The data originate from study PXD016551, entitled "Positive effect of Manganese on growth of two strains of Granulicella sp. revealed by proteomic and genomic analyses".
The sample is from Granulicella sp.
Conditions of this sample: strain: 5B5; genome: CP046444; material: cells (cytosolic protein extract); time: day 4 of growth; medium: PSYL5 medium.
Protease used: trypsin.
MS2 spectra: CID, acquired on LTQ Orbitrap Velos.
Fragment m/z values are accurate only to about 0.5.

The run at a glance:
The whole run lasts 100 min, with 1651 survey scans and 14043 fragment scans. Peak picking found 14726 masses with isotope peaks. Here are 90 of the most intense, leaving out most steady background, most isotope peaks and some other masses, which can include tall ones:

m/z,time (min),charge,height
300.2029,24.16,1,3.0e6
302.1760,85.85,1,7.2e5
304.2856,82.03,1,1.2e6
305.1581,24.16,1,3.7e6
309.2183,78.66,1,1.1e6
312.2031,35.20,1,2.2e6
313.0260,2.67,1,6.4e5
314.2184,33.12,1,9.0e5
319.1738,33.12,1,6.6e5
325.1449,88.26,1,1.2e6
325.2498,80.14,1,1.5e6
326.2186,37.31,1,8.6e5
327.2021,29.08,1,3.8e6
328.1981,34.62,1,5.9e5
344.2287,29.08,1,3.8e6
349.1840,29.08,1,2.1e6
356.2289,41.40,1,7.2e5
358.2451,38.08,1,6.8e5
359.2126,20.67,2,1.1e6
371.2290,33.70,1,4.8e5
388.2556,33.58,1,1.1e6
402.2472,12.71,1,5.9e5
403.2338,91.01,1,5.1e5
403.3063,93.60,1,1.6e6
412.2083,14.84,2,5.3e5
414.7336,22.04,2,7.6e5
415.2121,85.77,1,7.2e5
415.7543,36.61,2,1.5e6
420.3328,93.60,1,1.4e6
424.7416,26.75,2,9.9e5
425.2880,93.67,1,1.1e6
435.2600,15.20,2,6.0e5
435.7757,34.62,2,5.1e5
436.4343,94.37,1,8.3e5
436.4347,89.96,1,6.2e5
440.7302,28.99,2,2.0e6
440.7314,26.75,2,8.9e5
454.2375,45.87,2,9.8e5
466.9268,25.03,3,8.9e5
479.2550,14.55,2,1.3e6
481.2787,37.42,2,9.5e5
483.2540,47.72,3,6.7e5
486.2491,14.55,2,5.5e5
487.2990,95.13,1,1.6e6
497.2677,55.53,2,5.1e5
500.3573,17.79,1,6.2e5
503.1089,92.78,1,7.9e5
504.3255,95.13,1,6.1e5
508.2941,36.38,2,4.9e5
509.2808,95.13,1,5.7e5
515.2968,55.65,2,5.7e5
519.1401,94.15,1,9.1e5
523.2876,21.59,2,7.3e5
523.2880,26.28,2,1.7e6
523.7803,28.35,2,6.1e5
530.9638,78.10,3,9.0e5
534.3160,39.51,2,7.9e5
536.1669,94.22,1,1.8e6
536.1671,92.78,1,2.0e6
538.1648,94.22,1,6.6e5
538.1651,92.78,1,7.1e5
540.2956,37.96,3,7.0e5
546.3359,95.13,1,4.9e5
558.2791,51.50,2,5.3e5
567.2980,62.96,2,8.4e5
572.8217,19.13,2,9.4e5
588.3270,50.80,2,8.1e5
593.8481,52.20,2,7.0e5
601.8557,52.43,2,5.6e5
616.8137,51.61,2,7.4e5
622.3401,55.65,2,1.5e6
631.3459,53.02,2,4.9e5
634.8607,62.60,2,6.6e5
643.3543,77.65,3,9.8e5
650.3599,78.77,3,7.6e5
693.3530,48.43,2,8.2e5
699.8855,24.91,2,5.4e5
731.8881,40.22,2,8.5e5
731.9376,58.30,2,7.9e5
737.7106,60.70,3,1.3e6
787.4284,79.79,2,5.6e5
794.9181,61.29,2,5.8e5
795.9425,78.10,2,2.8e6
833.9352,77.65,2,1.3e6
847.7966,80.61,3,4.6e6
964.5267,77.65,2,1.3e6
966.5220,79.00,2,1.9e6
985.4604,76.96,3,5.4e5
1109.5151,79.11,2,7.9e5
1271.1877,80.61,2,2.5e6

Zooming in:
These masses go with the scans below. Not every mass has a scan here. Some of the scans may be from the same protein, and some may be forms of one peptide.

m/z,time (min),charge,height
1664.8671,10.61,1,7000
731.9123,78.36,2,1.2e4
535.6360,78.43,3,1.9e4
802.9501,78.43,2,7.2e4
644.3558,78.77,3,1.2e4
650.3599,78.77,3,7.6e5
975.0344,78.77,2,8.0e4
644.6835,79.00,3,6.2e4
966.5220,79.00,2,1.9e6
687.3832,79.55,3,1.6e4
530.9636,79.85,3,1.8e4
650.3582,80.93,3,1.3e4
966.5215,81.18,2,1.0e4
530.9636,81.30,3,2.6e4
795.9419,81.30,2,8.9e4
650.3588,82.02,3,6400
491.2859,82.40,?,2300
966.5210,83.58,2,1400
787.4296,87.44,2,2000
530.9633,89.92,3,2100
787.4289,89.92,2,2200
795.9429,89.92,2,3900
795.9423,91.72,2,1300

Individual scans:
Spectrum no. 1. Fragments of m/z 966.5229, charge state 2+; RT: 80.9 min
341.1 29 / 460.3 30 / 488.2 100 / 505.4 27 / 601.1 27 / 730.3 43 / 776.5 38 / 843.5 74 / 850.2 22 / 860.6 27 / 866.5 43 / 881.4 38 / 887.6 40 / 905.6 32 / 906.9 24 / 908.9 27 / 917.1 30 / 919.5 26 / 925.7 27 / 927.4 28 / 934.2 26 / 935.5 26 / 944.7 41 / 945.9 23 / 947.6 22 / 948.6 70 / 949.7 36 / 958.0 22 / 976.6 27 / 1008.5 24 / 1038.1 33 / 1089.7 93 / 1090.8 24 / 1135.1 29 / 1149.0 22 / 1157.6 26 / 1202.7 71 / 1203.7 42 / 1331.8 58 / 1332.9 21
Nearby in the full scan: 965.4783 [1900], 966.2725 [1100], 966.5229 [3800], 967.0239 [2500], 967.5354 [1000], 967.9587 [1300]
Potential peptides:
- [-17.0265]-QTAGFLELLAETAVKETK - 99%
Protein: Viral histone-like protein (HDF16_003029, A0A7W7ZE98, Granulicella aggregans)
Identified fragments: 488.2 b5; 1089.7 y10; 843.5 b8; 1202.7 y11; 1331.8 y12; 730.3 b7; 1203.7 y11 isotope; 776.5 y7; 905.6 y8; 460.3 a5; 341.1 b4; 860.6 y16^2+; 505.4 y4; 976.6 y9; 1090.8 y10 isotope; 1332.9 y12 isotope

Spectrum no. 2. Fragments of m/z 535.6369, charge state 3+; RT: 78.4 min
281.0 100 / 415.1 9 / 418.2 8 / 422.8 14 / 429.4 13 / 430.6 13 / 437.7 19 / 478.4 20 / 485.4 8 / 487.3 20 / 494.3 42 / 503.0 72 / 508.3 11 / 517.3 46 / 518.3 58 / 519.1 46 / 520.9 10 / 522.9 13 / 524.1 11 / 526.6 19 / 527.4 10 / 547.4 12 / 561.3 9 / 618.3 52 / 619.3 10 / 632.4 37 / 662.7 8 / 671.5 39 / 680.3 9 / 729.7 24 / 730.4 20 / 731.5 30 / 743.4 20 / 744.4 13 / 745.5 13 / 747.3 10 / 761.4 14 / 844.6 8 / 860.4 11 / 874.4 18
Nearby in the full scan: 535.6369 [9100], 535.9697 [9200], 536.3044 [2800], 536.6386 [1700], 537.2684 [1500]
Potential peptides: unidentified

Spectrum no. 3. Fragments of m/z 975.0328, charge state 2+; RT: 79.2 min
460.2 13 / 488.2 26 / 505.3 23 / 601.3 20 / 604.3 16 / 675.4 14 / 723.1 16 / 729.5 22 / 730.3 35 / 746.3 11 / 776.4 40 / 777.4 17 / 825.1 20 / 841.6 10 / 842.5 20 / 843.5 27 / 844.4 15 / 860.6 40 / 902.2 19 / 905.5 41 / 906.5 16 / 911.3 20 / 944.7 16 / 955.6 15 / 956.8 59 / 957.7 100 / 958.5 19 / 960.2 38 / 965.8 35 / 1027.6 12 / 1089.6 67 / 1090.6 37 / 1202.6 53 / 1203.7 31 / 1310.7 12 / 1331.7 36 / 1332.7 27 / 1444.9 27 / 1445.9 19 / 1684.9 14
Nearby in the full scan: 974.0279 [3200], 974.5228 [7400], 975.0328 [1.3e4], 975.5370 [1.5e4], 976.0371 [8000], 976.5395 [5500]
Relative to scan 1, this peptide measures about 17.02 Da heavier. The peaks in common include scan 1's y7, y8, y10, y11 and y12.
Potential peptides:
- QTAGFLELLAETAVKETK - 99%
Protein: Viral histone-like protein (HDF16_003029, A0A7W7ZE98, Granulicella aggregans)
Identified fragments: 1089.6 y10; 1202.6 y11; 905.5 y8; 776.4 y7; 860.6 y16^2+ or b8; 1090.6 y10 isotope; 1331.7 y12; 730.3 b7-NH3; 965.8 parent-H2O^2+; 1203.7 y11 isotope; 843.5 b8-NH3; 1332.7 y12 isotope; 1444.9 y13; 488.2 b5-NH3; 505.3 y4 or b5; 729.5 b7-H2O; 842.5 b8-H2O; 825.1 y15^2+; 601.3 b6-NH3; 911.3 y17^2+; 1445.9 y13 isotope; 902.2 b17^2+ or y17-H2O^2+; 777.4 y7 isotope; 604.3 y5; 906.5 y8 isotope; 723.1 y13^2+; 844.4 b8-NH3 isotope; 955.6 b9-H2O; 1684.9 b16-NH3; 675.4 y6; 1027.6 b10-NH3

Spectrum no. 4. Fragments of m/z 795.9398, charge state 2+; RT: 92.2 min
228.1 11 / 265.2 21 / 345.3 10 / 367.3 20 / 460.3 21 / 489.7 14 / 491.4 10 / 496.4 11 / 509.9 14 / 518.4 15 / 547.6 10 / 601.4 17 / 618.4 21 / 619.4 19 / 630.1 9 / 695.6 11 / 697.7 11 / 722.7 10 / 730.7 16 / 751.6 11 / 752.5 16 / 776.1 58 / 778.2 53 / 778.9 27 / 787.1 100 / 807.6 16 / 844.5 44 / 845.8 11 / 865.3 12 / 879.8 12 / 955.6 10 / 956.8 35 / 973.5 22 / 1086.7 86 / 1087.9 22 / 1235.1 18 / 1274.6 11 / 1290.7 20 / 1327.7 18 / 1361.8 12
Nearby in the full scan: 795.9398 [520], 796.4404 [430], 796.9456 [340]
Potential peptides:
- QTAGFLELLAETAVK - 99%
Protein: Viral histone-like protein (HDF16_003029, A0A7W7ZE98, Granulicella aggregans)
Identified fragments: 787.1 parent-H2O^2+; 1086.7 y10; 844.5 y8; 973.5 b9 or y9; 618.4 y6 or b6; 1290.7 y12; 1327.7 b13-H2O; 601.4 b6-NH3 or y6-NH3; 1361.8 y13; 1274.6 b12; 228.1 y2-H2O; 955.6 y9-H2O or b9-H2O

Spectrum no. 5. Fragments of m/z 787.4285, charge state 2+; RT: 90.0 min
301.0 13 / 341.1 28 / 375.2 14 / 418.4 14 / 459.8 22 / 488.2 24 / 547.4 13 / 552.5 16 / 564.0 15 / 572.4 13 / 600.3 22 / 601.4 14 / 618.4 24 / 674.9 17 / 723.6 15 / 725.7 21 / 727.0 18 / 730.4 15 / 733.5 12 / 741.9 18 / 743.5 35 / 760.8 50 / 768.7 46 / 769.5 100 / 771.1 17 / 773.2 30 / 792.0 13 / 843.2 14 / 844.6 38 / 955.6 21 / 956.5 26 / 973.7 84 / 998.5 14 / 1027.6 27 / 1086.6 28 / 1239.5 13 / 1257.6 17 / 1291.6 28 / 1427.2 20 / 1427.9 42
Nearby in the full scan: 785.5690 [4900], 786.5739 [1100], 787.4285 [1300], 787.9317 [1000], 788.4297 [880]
Compared with scan 4, this peptide measures about 17.02 Da lighter. Recurring here: scan 4's y8 and y10. Shifted by that mass: scan 4's b12 to 1257.6.
Potential peptides:
- [-17.0265]-QTAGFLELLAETAVK - 99%
Protein: Viral histone-like protein (HDF16_003029, A0A7W7ZE98, Granulicella aggregans)
Identified fragments: 973.7 y9; 1427.9 b14; 844.6 y8; 1086.6 y10; 341.1 b4; 1027.6 b10; 956.5 b9; 618.4 y6; 488.2 b5; 600.3 y6-H2O; 955.6 y9-H2O; 1257.6 b12; 730.4 b7; 418.4 y4; 547.4 y5

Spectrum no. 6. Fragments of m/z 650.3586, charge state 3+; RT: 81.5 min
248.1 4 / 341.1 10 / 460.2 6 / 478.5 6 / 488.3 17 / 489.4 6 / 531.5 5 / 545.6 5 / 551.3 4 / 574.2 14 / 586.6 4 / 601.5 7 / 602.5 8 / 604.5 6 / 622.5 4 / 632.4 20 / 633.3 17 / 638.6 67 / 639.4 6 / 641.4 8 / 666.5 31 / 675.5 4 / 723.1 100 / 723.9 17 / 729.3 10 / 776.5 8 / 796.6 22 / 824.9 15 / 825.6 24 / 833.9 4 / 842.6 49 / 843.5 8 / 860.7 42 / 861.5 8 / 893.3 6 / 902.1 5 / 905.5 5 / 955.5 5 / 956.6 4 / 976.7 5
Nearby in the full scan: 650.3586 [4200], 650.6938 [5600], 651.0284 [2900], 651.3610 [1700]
Same neutral mass as scan 3, at another charge, but 2 min later. The peaks in common include scan 3's y5, y6, y7, y8 and y15^2+.
Potential peptides:
- QTAGFLELLAETAVKETK - 99%
Protein: Viral histone-like protein (HDF16_003029, A0A7W7ZE98, Granulicella aggregans)
Identified fragments: 723.1 y13^2+ or b14^2+; 860.7 y16^2+; 666.5 y12^2+; 796.6 y14^2+; 488.3 y4-NH3 or b5-NH3; 824.9 y15^2+; 574.2 y16^3+; 341.1 b4-NH3; 729.3 b7-H2O; 776.5 y7; 604.5 y5; 545.6 y10^2+; 905.5 y8; 955.5 b9-H2O; 976.7 y9; 248.1 y2; 675.5 y6; 956.6 b9-H2O isotope

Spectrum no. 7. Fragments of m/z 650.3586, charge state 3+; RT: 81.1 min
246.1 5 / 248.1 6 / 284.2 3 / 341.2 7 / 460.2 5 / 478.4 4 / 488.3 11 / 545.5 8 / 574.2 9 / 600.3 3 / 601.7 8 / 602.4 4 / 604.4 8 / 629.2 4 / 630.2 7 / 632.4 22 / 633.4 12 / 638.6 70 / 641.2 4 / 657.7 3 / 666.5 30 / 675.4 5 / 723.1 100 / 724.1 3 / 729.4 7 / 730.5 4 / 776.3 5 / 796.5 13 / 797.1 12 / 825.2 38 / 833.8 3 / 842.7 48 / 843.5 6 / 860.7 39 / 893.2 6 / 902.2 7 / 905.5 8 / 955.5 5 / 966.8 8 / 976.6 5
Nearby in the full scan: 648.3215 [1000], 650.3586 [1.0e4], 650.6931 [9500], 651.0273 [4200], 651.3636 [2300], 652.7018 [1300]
Same precursor as scan 6 and at about the same time. The peaks in common include scan 6's y8, y9, y10^2+, y12^2+, y14^2+, y15^2+, y16^2+ and y16^3+.
Potential peptides:
- QTAGFLELLAETAVKETK - 99%
Protein: Viral histone-like protein (HDF16_003029, A0A7W7ZE98, Granulicella aggregans)
Identified fragments: 723.1 y13^2+ or b14^2+; 860.7 y16^2+; 825.2 y15^2+; 666.5 y12^2+; 796.5 y14^2+; 488.3 y4-NH3 or b5-NH3; 574.2 y16^3+; 545.5 y10^2+; 604.4 y5; 905.5 y8; 729.4 b7-H2O; 341.2 b4-NH3; 248.1 y2; 675.4 y6; 776.3 y7; 976.6 y9; 478.4 b9-H2O^2+; 730.5 b7-H2O isotope; 284.2 b3-NH3; 600.3 b6-H2O

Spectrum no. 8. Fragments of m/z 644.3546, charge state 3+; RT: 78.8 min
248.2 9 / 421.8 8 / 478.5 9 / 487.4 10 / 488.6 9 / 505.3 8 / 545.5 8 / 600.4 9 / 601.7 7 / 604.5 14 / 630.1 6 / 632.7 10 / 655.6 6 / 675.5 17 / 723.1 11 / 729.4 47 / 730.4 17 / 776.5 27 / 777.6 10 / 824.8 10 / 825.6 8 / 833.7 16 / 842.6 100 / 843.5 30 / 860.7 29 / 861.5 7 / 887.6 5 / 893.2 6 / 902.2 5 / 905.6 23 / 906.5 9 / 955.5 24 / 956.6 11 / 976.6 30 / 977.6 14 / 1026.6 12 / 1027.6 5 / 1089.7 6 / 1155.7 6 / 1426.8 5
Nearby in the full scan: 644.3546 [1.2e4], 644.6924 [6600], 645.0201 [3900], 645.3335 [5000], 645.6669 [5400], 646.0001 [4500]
Relative to scan 3, this peptide measures about 18.01 Da lighter. Recurring here: scan 3's y5, y6, y7, y8, y10, y13^2+ and y15^2+. Shifted by that mass, divided by the ion's charge: scan 3's y17^2+ to 902.2.
Potential peptides:
- QT[-18.0106]AGFLELLAETAVKETK - 90%
Protein: Viral histone-like protein (HDF16_003029, A0A7W7ZE98, Granulicella aggregans)
Identified fragments: 842.6 b16^2+; 729.4 b7; 976.6 y9; 860.7 y16^2+; 776.5 y7; 955.5 b9; 905.6 y8; 675.5 y6; 730.4 b7 isotope; 833.7 b16-H2O^2+; 604.5 y5; 977.6 y9 isotope; 1026.6 b10; 723.1 y13^2+; 956.6 b9 isotope; 824.8 y15^2+; 777.6 y7 isotope; 487.4 b5 or y4-H2O; 600.4 b6; 248.2 y2; 906.5 y8 isotope; 488.6 y9^2+; 478.5 b9^2+; 505.3 y4; 421.8 b8^2+; 545.5 y10^2+; 1089.7 y10; 655.6 b13-H2O^2+; 1155.7 b11; 887.6 y8-H2O; 1027.6 b10 isotope; 902.2 y17^2+; 1426.8 b14

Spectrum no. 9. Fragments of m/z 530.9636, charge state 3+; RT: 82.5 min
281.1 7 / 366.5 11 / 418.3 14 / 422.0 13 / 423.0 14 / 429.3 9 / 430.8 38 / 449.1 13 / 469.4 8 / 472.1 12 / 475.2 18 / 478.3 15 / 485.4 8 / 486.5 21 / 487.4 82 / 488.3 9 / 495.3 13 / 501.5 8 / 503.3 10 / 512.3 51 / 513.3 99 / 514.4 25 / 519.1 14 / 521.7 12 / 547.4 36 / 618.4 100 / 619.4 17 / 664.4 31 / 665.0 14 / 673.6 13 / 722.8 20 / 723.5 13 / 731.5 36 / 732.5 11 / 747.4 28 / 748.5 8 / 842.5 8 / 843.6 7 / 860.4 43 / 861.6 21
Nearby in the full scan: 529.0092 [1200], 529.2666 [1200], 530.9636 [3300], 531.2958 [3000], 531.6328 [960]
Relative to scan 5, this peptide measures about 17.03 Da heavier. Shared peaks include that scan's y4 and y5. Shifted by that mass: that scan's b7 to 747.4.
Potential peptides:
- QTAGFLELLAETAVK - 90%
Protein: Viral histone-like protein (HDF16_003029, A0A7W7ZE98, Granulicella aggregans)
Identified fragments: 618.4 y6 or b6; 487.4 y9^2+ or b9^2+; 860.4 b8; 430.8 b8^2+; 731.5 y7; 547.4 y5; 664.4 b13-H2O^2+; 747.4 b7; 861.6 b8 isotope; 423.0 y8^2+; 418.3 y4; 422.0 b8-H2O^2+; 673.6 b13^2+; 732.5 y7 isotope; 366.5 y7^2+; 748.5 b7 isotope; 842.5 b8-H2O

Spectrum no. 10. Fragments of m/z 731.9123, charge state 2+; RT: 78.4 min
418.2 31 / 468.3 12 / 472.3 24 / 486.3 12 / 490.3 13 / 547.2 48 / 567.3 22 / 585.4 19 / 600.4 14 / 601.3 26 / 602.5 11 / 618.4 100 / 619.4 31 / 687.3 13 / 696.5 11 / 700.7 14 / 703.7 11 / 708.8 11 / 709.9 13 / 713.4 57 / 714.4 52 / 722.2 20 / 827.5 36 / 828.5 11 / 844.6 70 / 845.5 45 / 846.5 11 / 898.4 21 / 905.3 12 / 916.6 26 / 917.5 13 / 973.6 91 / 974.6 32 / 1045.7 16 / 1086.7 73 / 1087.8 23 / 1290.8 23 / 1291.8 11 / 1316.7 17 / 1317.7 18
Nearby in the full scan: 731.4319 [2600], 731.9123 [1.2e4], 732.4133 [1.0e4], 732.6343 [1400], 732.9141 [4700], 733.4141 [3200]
Against scan 4, the neutral mass is about 128.06 Da lighter. Recurring here: that scan's y8, y10 and y12.
Potential peptides:
- TAGFLELLAETAVK - 99%
Protein: Viral histone-like protein (HDF16_003029, A0A7W7ZE98, Granulicella aggregans)
Identified fragments: 618.4 y6; 973.6 y9; 1086.7 y10; 844.6 y8; 547.2 y5; 827.5 b8-H2O or y8-NH3; 974.6 y9 isotope; 418.2 y4; 916.6 b9; 601.3 b6-H2O or y6-NH3; 472.3 b5-H2O; 1087.8 y10 isotope; 1290.8 y12; 1316.7 b13; 1045.7 b10; 600.4 y6-H2O; 490.3 b5; 917.5 b9 isotope; 1291.8 y12 isotope

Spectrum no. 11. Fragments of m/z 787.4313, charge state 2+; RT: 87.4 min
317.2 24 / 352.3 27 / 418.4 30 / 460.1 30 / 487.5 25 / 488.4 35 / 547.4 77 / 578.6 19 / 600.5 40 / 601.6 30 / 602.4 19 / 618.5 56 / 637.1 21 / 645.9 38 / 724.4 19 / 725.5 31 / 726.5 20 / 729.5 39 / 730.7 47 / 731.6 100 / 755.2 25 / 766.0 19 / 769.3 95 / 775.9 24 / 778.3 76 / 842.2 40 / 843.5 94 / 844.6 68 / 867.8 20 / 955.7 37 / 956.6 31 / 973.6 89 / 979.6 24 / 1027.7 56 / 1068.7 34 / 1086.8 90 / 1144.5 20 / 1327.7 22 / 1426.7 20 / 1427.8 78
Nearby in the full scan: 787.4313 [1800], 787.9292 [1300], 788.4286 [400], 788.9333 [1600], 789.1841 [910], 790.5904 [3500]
Same precursor as scan 5, but 3 min earlier. The peaks in common include that scan's b10, b14, y4, y5, y6, y8, y9 and y10.
Potential peptides:
- [-17.0265]-QTAGFLELLAETAVK - 99%
Protein: Viral histone-like protein (HDF16_003029, A0A7W7ZE98, Granulicella aggregans)
Identified fragments: 731.6 y7; 843.5 b8; 1086.8 y10; 973.6 y9; 1427.8 b14; 547.4 y5; 778.3 parent-H2O^2+; 844.6 y8; 1027.7 b10; 618.5 y6; 645.9 y12^2+; 488.4 b5; 418.4 y4; 487.5 y9^2+; 317.2 y3; 637.1 y12-H2O^2+

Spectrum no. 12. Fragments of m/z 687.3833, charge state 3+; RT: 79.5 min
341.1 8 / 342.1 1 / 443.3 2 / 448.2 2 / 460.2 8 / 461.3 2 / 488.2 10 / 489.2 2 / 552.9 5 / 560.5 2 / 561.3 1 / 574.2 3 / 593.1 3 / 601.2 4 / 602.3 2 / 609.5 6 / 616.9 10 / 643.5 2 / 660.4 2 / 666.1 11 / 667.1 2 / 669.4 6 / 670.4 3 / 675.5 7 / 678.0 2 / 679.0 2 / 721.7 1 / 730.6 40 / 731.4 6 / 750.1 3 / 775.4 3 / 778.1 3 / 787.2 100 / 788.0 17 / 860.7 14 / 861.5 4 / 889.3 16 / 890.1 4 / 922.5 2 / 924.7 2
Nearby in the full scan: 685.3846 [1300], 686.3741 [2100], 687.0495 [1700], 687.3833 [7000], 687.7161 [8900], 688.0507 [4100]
Compared with scan 11, this peptide measures about 486.28 Da heavier. The peaks in common include scan 11's b5. Moved by the same mass, divided by the ion's charge: scan 11's y9^2+ to 730.6 (y13^2+ here), y12^2+ to 889.3 (y16^2+ here).
Potential peptides:
- [-17.0265]-QTAGFLELLAETAVKETKK - 99%
Protein: Viral histone-like protein (HDF16_003029, A0A7W7ZE98, Granulicella aggregans)
Identified fragments: 787.2 y14^2+; 730.6 y13^2+; 889.3 y16^2+; 860.7 y15^2+; 666.1 y12^2+; 488.2 b5; 616.9 y17^3+; 460.2 a5; 341.1 b4; 609.5 y11^2+; 552.9 y10^2+; 601.2 b6; 593.1 y16^3+; 574.2 y15^3+; 489.2 b5 isotope; 602.3 b6 isotope

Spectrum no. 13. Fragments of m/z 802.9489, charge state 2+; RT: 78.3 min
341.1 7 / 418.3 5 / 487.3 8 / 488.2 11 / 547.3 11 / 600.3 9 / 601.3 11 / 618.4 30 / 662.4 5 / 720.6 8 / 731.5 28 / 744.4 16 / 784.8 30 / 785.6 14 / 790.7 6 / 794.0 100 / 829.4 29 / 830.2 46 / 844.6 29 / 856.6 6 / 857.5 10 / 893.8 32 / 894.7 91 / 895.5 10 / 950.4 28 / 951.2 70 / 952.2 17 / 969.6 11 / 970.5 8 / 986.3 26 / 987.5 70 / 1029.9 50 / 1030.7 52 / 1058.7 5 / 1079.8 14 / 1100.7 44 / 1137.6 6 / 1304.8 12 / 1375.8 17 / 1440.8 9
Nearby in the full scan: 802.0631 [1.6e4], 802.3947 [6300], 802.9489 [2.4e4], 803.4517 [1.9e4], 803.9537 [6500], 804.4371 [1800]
Against scan 9, this peptide measures about 14.01 Da heavier. Shared peaks include scan 9's y4, y5 and y7.
Potential peptides:
- QTAGFLE[+14.0157]LLAETAVK - 90%
Protein: Viral histone-like protein (HDF16_003029, A0A7W7ZE98, Granulicella aggregans)
Identified fragments: 794.0 parent-H2O^2+; 987.5 y9; 1030.7 a10; 1100.7 y10; 618.4 y6 or b6; 844.6 y8; 731.5 y7; 1375.8 y13; 744.4 b7-NH3; 1304.8 y12; 969.6 b9-H2O or y9-H2O; 488.2 b5-NH3; 601.3 b6-NH3 or y6-NH3; 547.3 y5; 857.5 b8-NH3; 600.3 b6-H2O; 1440.8 b14-H2O; 487.3 b5-H2O; 341.1 b4-NH3; 856.6 b8-H2O; 1058.7 b10; 418.3 y4

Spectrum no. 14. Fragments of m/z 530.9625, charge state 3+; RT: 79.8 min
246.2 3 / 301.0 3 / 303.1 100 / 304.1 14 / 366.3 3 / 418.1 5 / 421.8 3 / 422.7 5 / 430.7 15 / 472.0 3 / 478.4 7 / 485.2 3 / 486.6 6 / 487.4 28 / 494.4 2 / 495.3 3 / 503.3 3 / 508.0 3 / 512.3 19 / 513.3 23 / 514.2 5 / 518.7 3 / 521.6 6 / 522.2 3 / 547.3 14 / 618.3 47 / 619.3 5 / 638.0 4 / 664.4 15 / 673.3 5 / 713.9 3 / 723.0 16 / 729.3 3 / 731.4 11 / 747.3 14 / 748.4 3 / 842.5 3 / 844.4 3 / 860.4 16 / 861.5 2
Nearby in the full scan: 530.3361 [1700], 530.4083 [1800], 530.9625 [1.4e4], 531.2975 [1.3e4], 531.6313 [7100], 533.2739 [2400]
Same precursor as scan 9, but 3 min earlier. Recurring here: scan 9's b7, b8, b8^2+, y5, y7, y7^2+ and y8^2+.
Potential peptides:
- QTAGFLELLAETAVK - 99%
Protein: Viral histone-like protein (HDF16_003029, A0A7W7ZE98, Granulicella aggregans)
Identified fragments: 618.3 y6 or b6; 487.4 y9^2+ or b9^2+; 723.0 b14^2+ or y14-H2O^2+; 860.4 b8; 664.4 b13-H2O^2+; 430.7 b8^2+; 747.3 b7; 547.3 y5; 731.4 y7; 422.7 y8^2+; 246.2 y2; 366.3 y7^2+; 844.4 y8; 729.3 b7-H2O; 748.4 b7 isotope; 861.5 b8 isotope

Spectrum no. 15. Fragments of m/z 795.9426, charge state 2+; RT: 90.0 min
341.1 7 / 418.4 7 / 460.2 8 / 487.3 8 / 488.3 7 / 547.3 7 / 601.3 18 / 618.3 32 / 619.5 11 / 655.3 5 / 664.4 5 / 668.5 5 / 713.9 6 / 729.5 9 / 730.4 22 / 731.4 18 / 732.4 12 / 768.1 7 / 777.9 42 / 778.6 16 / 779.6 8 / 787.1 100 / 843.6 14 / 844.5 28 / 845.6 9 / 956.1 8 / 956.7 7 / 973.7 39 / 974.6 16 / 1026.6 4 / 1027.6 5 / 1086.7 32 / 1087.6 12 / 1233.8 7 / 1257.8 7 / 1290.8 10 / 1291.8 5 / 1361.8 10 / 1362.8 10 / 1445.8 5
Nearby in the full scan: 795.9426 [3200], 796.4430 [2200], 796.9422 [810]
The same precursor as scan 4, but 2 min earlier. The peaks in common include scan 4's y8, y10, y12 and y13.
Potential peptides:
- QTAGFLELLAETAVK - 99%
Protein: Viral histone-like protein (HDF16_003029, A0A7W7ZE98, Granulicella aggregans)
Identified fragments: 787.1 parent-H2O^2+; 973.7 y9; 618.3 y6 or b6; 1086.7 y10; 844.5 y8; 730.4 b7-NH3; 601.3 b6-NH3 or y6-NH3; 974.6 y9 isotope; 843.6 b8-NH3; 1087.6 y10 isotope; 1361.8 y13; 1362.8 y13 isotope; 1290.8 y12; 845.6 y8 isotope; 729.5 b7-H2O; 487.3 b5-H2O or y9^2+; 547.3 y5; 341.1 b4-NH3; 1257.8 b12-NH3; 418.4 y4; 1233.8 y11; 1027.6 b10-NH3; 1291.8 y12 isotope; 1445.8 y14-NH3; 1026.6 b10-H2O

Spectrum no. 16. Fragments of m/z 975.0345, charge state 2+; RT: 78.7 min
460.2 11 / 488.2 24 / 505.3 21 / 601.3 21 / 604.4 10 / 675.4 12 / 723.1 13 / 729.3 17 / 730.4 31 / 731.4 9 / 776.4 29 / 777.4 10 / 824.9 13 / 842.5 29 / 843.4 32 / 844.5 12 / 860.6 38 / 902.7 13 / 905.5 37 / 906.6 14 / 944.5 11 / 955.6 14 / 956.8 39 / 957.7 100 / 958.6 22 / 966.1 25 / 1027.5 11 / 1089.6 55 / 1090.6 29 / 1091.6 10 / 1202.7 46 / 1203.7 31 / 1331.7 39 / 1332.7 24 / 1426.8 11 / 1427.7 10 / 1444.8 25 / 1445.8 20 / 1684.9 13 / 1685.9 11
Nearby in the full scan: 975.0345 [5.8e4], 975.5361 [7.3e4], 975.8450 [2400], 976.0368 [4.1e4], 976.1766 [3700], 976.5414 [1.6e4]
Same neutral mass as scan 6, at another charge, but 3 min earlier. Shared peaks include that scan's y5, y6, y7, y8, y15^2+ and y16^2+.
Potential peptides:
- QTAGFLELLAETAVKETK - 99%
Protein: Viral histone-like protein (HDF16_003029, A0A7W7ZE98, Granulicella aggregans)
Identified fragments: 1089.6 y10; 1202.7 y11; 1331.7 y12; 860.6 y16^2+; 905.5 y8; 843.4 b8-NH3; 730.4 b7-NH3; 1203.7 y11 isotope; 776.4 y7; 842.5 b8-H2O; 1090.6 y10 isotope; 1444.8 b14 or y13; 966.1 parent-H2O^2+; 488.2 b5-NH3; 1332.7 y12 isotope; 505.3 y4 or b5; 601.3 b6-NH3; 729.3 b7-H2O; 906.6 y8 isotope; 955.6 b9-H2O; 1684.9 b16-NH3; 723.1 y13^2+; 824.9 y15^2+; 675.4 y6; 844.5 b8-NH3 isotope; 1027.5 b10-NH3; 1685.9 b16-NH3 isotope; 1426.8 b14-H2O; 604.4 y5; 777.4 y7 isotope; 731.4 b7-NH3 isotope

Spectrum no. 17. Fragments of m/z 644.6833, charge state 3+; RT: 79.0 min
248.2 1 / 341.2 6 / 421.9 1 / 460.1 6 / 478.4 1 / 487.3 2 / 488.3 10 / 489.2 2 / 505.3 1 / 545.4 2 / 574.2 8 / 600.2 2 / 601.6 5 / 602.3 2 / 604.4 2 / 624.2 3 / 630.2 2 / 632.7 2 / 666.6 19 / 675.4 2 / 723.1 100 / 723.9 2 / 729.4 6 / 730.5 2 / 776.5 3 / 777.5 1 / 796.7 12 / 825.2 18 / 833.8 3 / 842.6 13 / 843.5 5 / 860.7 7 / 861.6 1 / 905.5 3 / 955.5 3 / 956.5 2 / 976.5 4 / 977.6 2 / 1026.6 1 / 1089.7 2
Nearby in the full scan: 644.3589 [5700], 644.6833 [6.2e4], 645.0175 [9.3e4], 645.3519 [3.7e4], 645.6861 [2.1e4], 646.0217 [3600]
Same neutral mass as scan 1, at another charge, but 2 min earlier. The peaks in common include that scan's b4, b5, y4, y7, y8, y9, y10 and y16^2+.
Potential peptides:
- [-17.0265]-QTAGFLELLAETAVKETK - 99%
Protein: Viral histone-like protein (HDF16_003029, A0A7W7ZE98, Granulicella aggregans)
Identified fragments: 723.1 y13^2+; 666.6 y12^2+; 825.2 y15^2+; 796.7 y14^2+; 488.3 b5; 574.2 y16^3+; 860.7 y16^2+; 341.2 b4; 976.5 y9; 776.5 y7; 905.5 y8; 489.2 b5 isotope; 977.6 y9 isotope; 604.4 y5; 675.4 y6; 1089.7 y10; 777.5 y7 isotope; 248.2 y2; 505.3 y4

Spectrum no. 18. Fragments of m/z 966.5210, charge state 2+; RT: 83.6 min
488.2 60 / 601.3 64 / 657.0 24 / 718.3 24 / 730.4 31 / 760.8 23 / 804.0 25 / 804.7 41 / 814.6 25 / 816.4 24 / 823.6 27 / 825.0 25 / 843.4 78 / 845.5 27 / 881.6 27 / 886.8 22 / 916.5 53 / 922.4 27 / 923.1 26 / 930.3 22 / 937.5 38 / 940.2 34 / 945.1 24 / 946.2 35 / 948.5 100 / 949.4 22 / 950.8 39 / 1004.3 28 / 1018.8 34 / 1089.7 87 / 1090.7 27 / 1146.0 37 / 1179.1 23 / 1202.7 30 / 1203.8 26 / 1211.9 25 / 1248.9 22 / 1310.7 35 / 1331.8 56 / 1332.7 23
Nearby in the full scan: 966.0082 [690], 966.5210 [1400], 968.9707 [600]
Same neutral mass as scan 17, at another charge, but 5 min later. The peaks in common include scan 17's b5, y10 and y15^2+.
Potential peptides:
- [-17.0265]-QTAGFLELLAETAVKETK - 90%
Protein: Viral histone-like protein (HDF16_003029, A0A7W7ZE98, Granulicella aggregans)
Identified fragments: 1089.7 y10; 843.4 b8; 601.3 b6; 488.2 b5; 1331.8 y12; 1310.7 b13-H2O; 730.4 b7; 1202.7 y11; 1090.7 y10 isotope; 1203.8 y11 isotope; 825.0 y15^2+; 1332.7 y12 isotope

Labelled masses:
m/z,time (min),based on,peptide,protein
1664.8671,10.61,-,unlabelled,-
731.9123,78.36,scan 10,TAGFLELLAETAVK,Viral histone-like protein (A0A7W7ZE98)
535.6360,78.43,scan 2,unlabelled,-
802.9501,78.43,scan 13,QTAGFLE[+14.0157]LLAETAVK,Viral histone-like protein (A0A7W7ZE98)
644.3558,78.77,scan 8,QT[-18.0106]AGFLELLAETAVKETK,Viral histone-like protein (A0A7W7ZE98)
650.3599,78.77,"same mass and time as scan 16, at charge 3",QTAGFLELLAETAVKETK,Viral histone-like protein (A0A7W7ZE98)
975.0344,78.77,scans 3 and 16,QTAGFLELLAETAVKETK,Viral histone-like protein (A0A7W7ZE98)
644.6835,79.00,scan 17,[-17.0265]-QTAGFLELLAETAVKETK,Viral histone-like protein (A0A7W7ZE98)
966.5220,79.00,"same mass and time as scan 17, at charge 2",[-17.0265]-QTAGFLELLAETAVKETK,Viral histone-like protein (A0A7W7ZE98)
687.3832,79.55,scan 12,[-17.0265]-QTAGFLELLAETAVKETKK,Viral histone-like protein (A0A7W7ZE98)
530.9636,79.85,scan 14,QTAGFLELLAETAVK,Viral histone-like protein (A0A7W7ZE98)
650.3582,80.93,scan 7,QTAGFLELLAETAVKETK,Viral histone-like protein (A0A7W7ZE98)
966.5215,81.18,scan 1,[-17.0265]-QTAGFLELLAETAVKETK,Viral histone-like protein (A0A7W7ZE98)
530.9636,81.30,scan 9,QTAGFLELLAETAVK,Viral histone-like protein (A0A7W7ZE98)
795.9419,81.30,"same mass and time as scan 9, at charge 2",QTAGFLELLAETAVK,Viral histone-like protein (A0A7W7ZE98)
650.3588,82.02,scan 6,QTAGFLELLAETAVKETK,Viral histone-like protein (A0A7W7ZE98)
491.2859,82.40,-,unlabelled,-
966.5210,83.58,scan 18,[-17.0265]-QTAGFLELLAETAVKETK,Viral histone-like protein (A0A7W7ZE98)
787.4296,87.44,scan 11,[-17.0265]-QTAGFLELLAETAVK,Viral histone-like protein (A0A7W7ZE98)
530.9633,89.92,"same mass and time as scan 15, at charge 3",QTAGFLELLAETAVK,Viral histone-like protein (A0A7W7ZE98)
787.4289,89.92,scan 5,[-17.0265]-QTAGFLELLAETAVK,Viral histone-like protein (A0A7W7ZE98)
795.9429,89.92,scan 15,QTAGFLELLAETAVK,Viral histone-like protein (A0A7W7ZE98)
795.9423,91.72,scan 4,QTAGFLELLAETAVK,Viral histone-like protein (A0A7W7ZE98)

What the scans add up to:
- Scans 1, 3, 4, 5, 6, 7, 8, 9, 10, 11, 12, 13, 14, 15, 16, 17 and 18: 4 peptides of Viral histone-like protein (HDF16_003029, A0A7W7ZE98, Granulicella aggregans). These scans cover residues 24-42 of its 98 residues.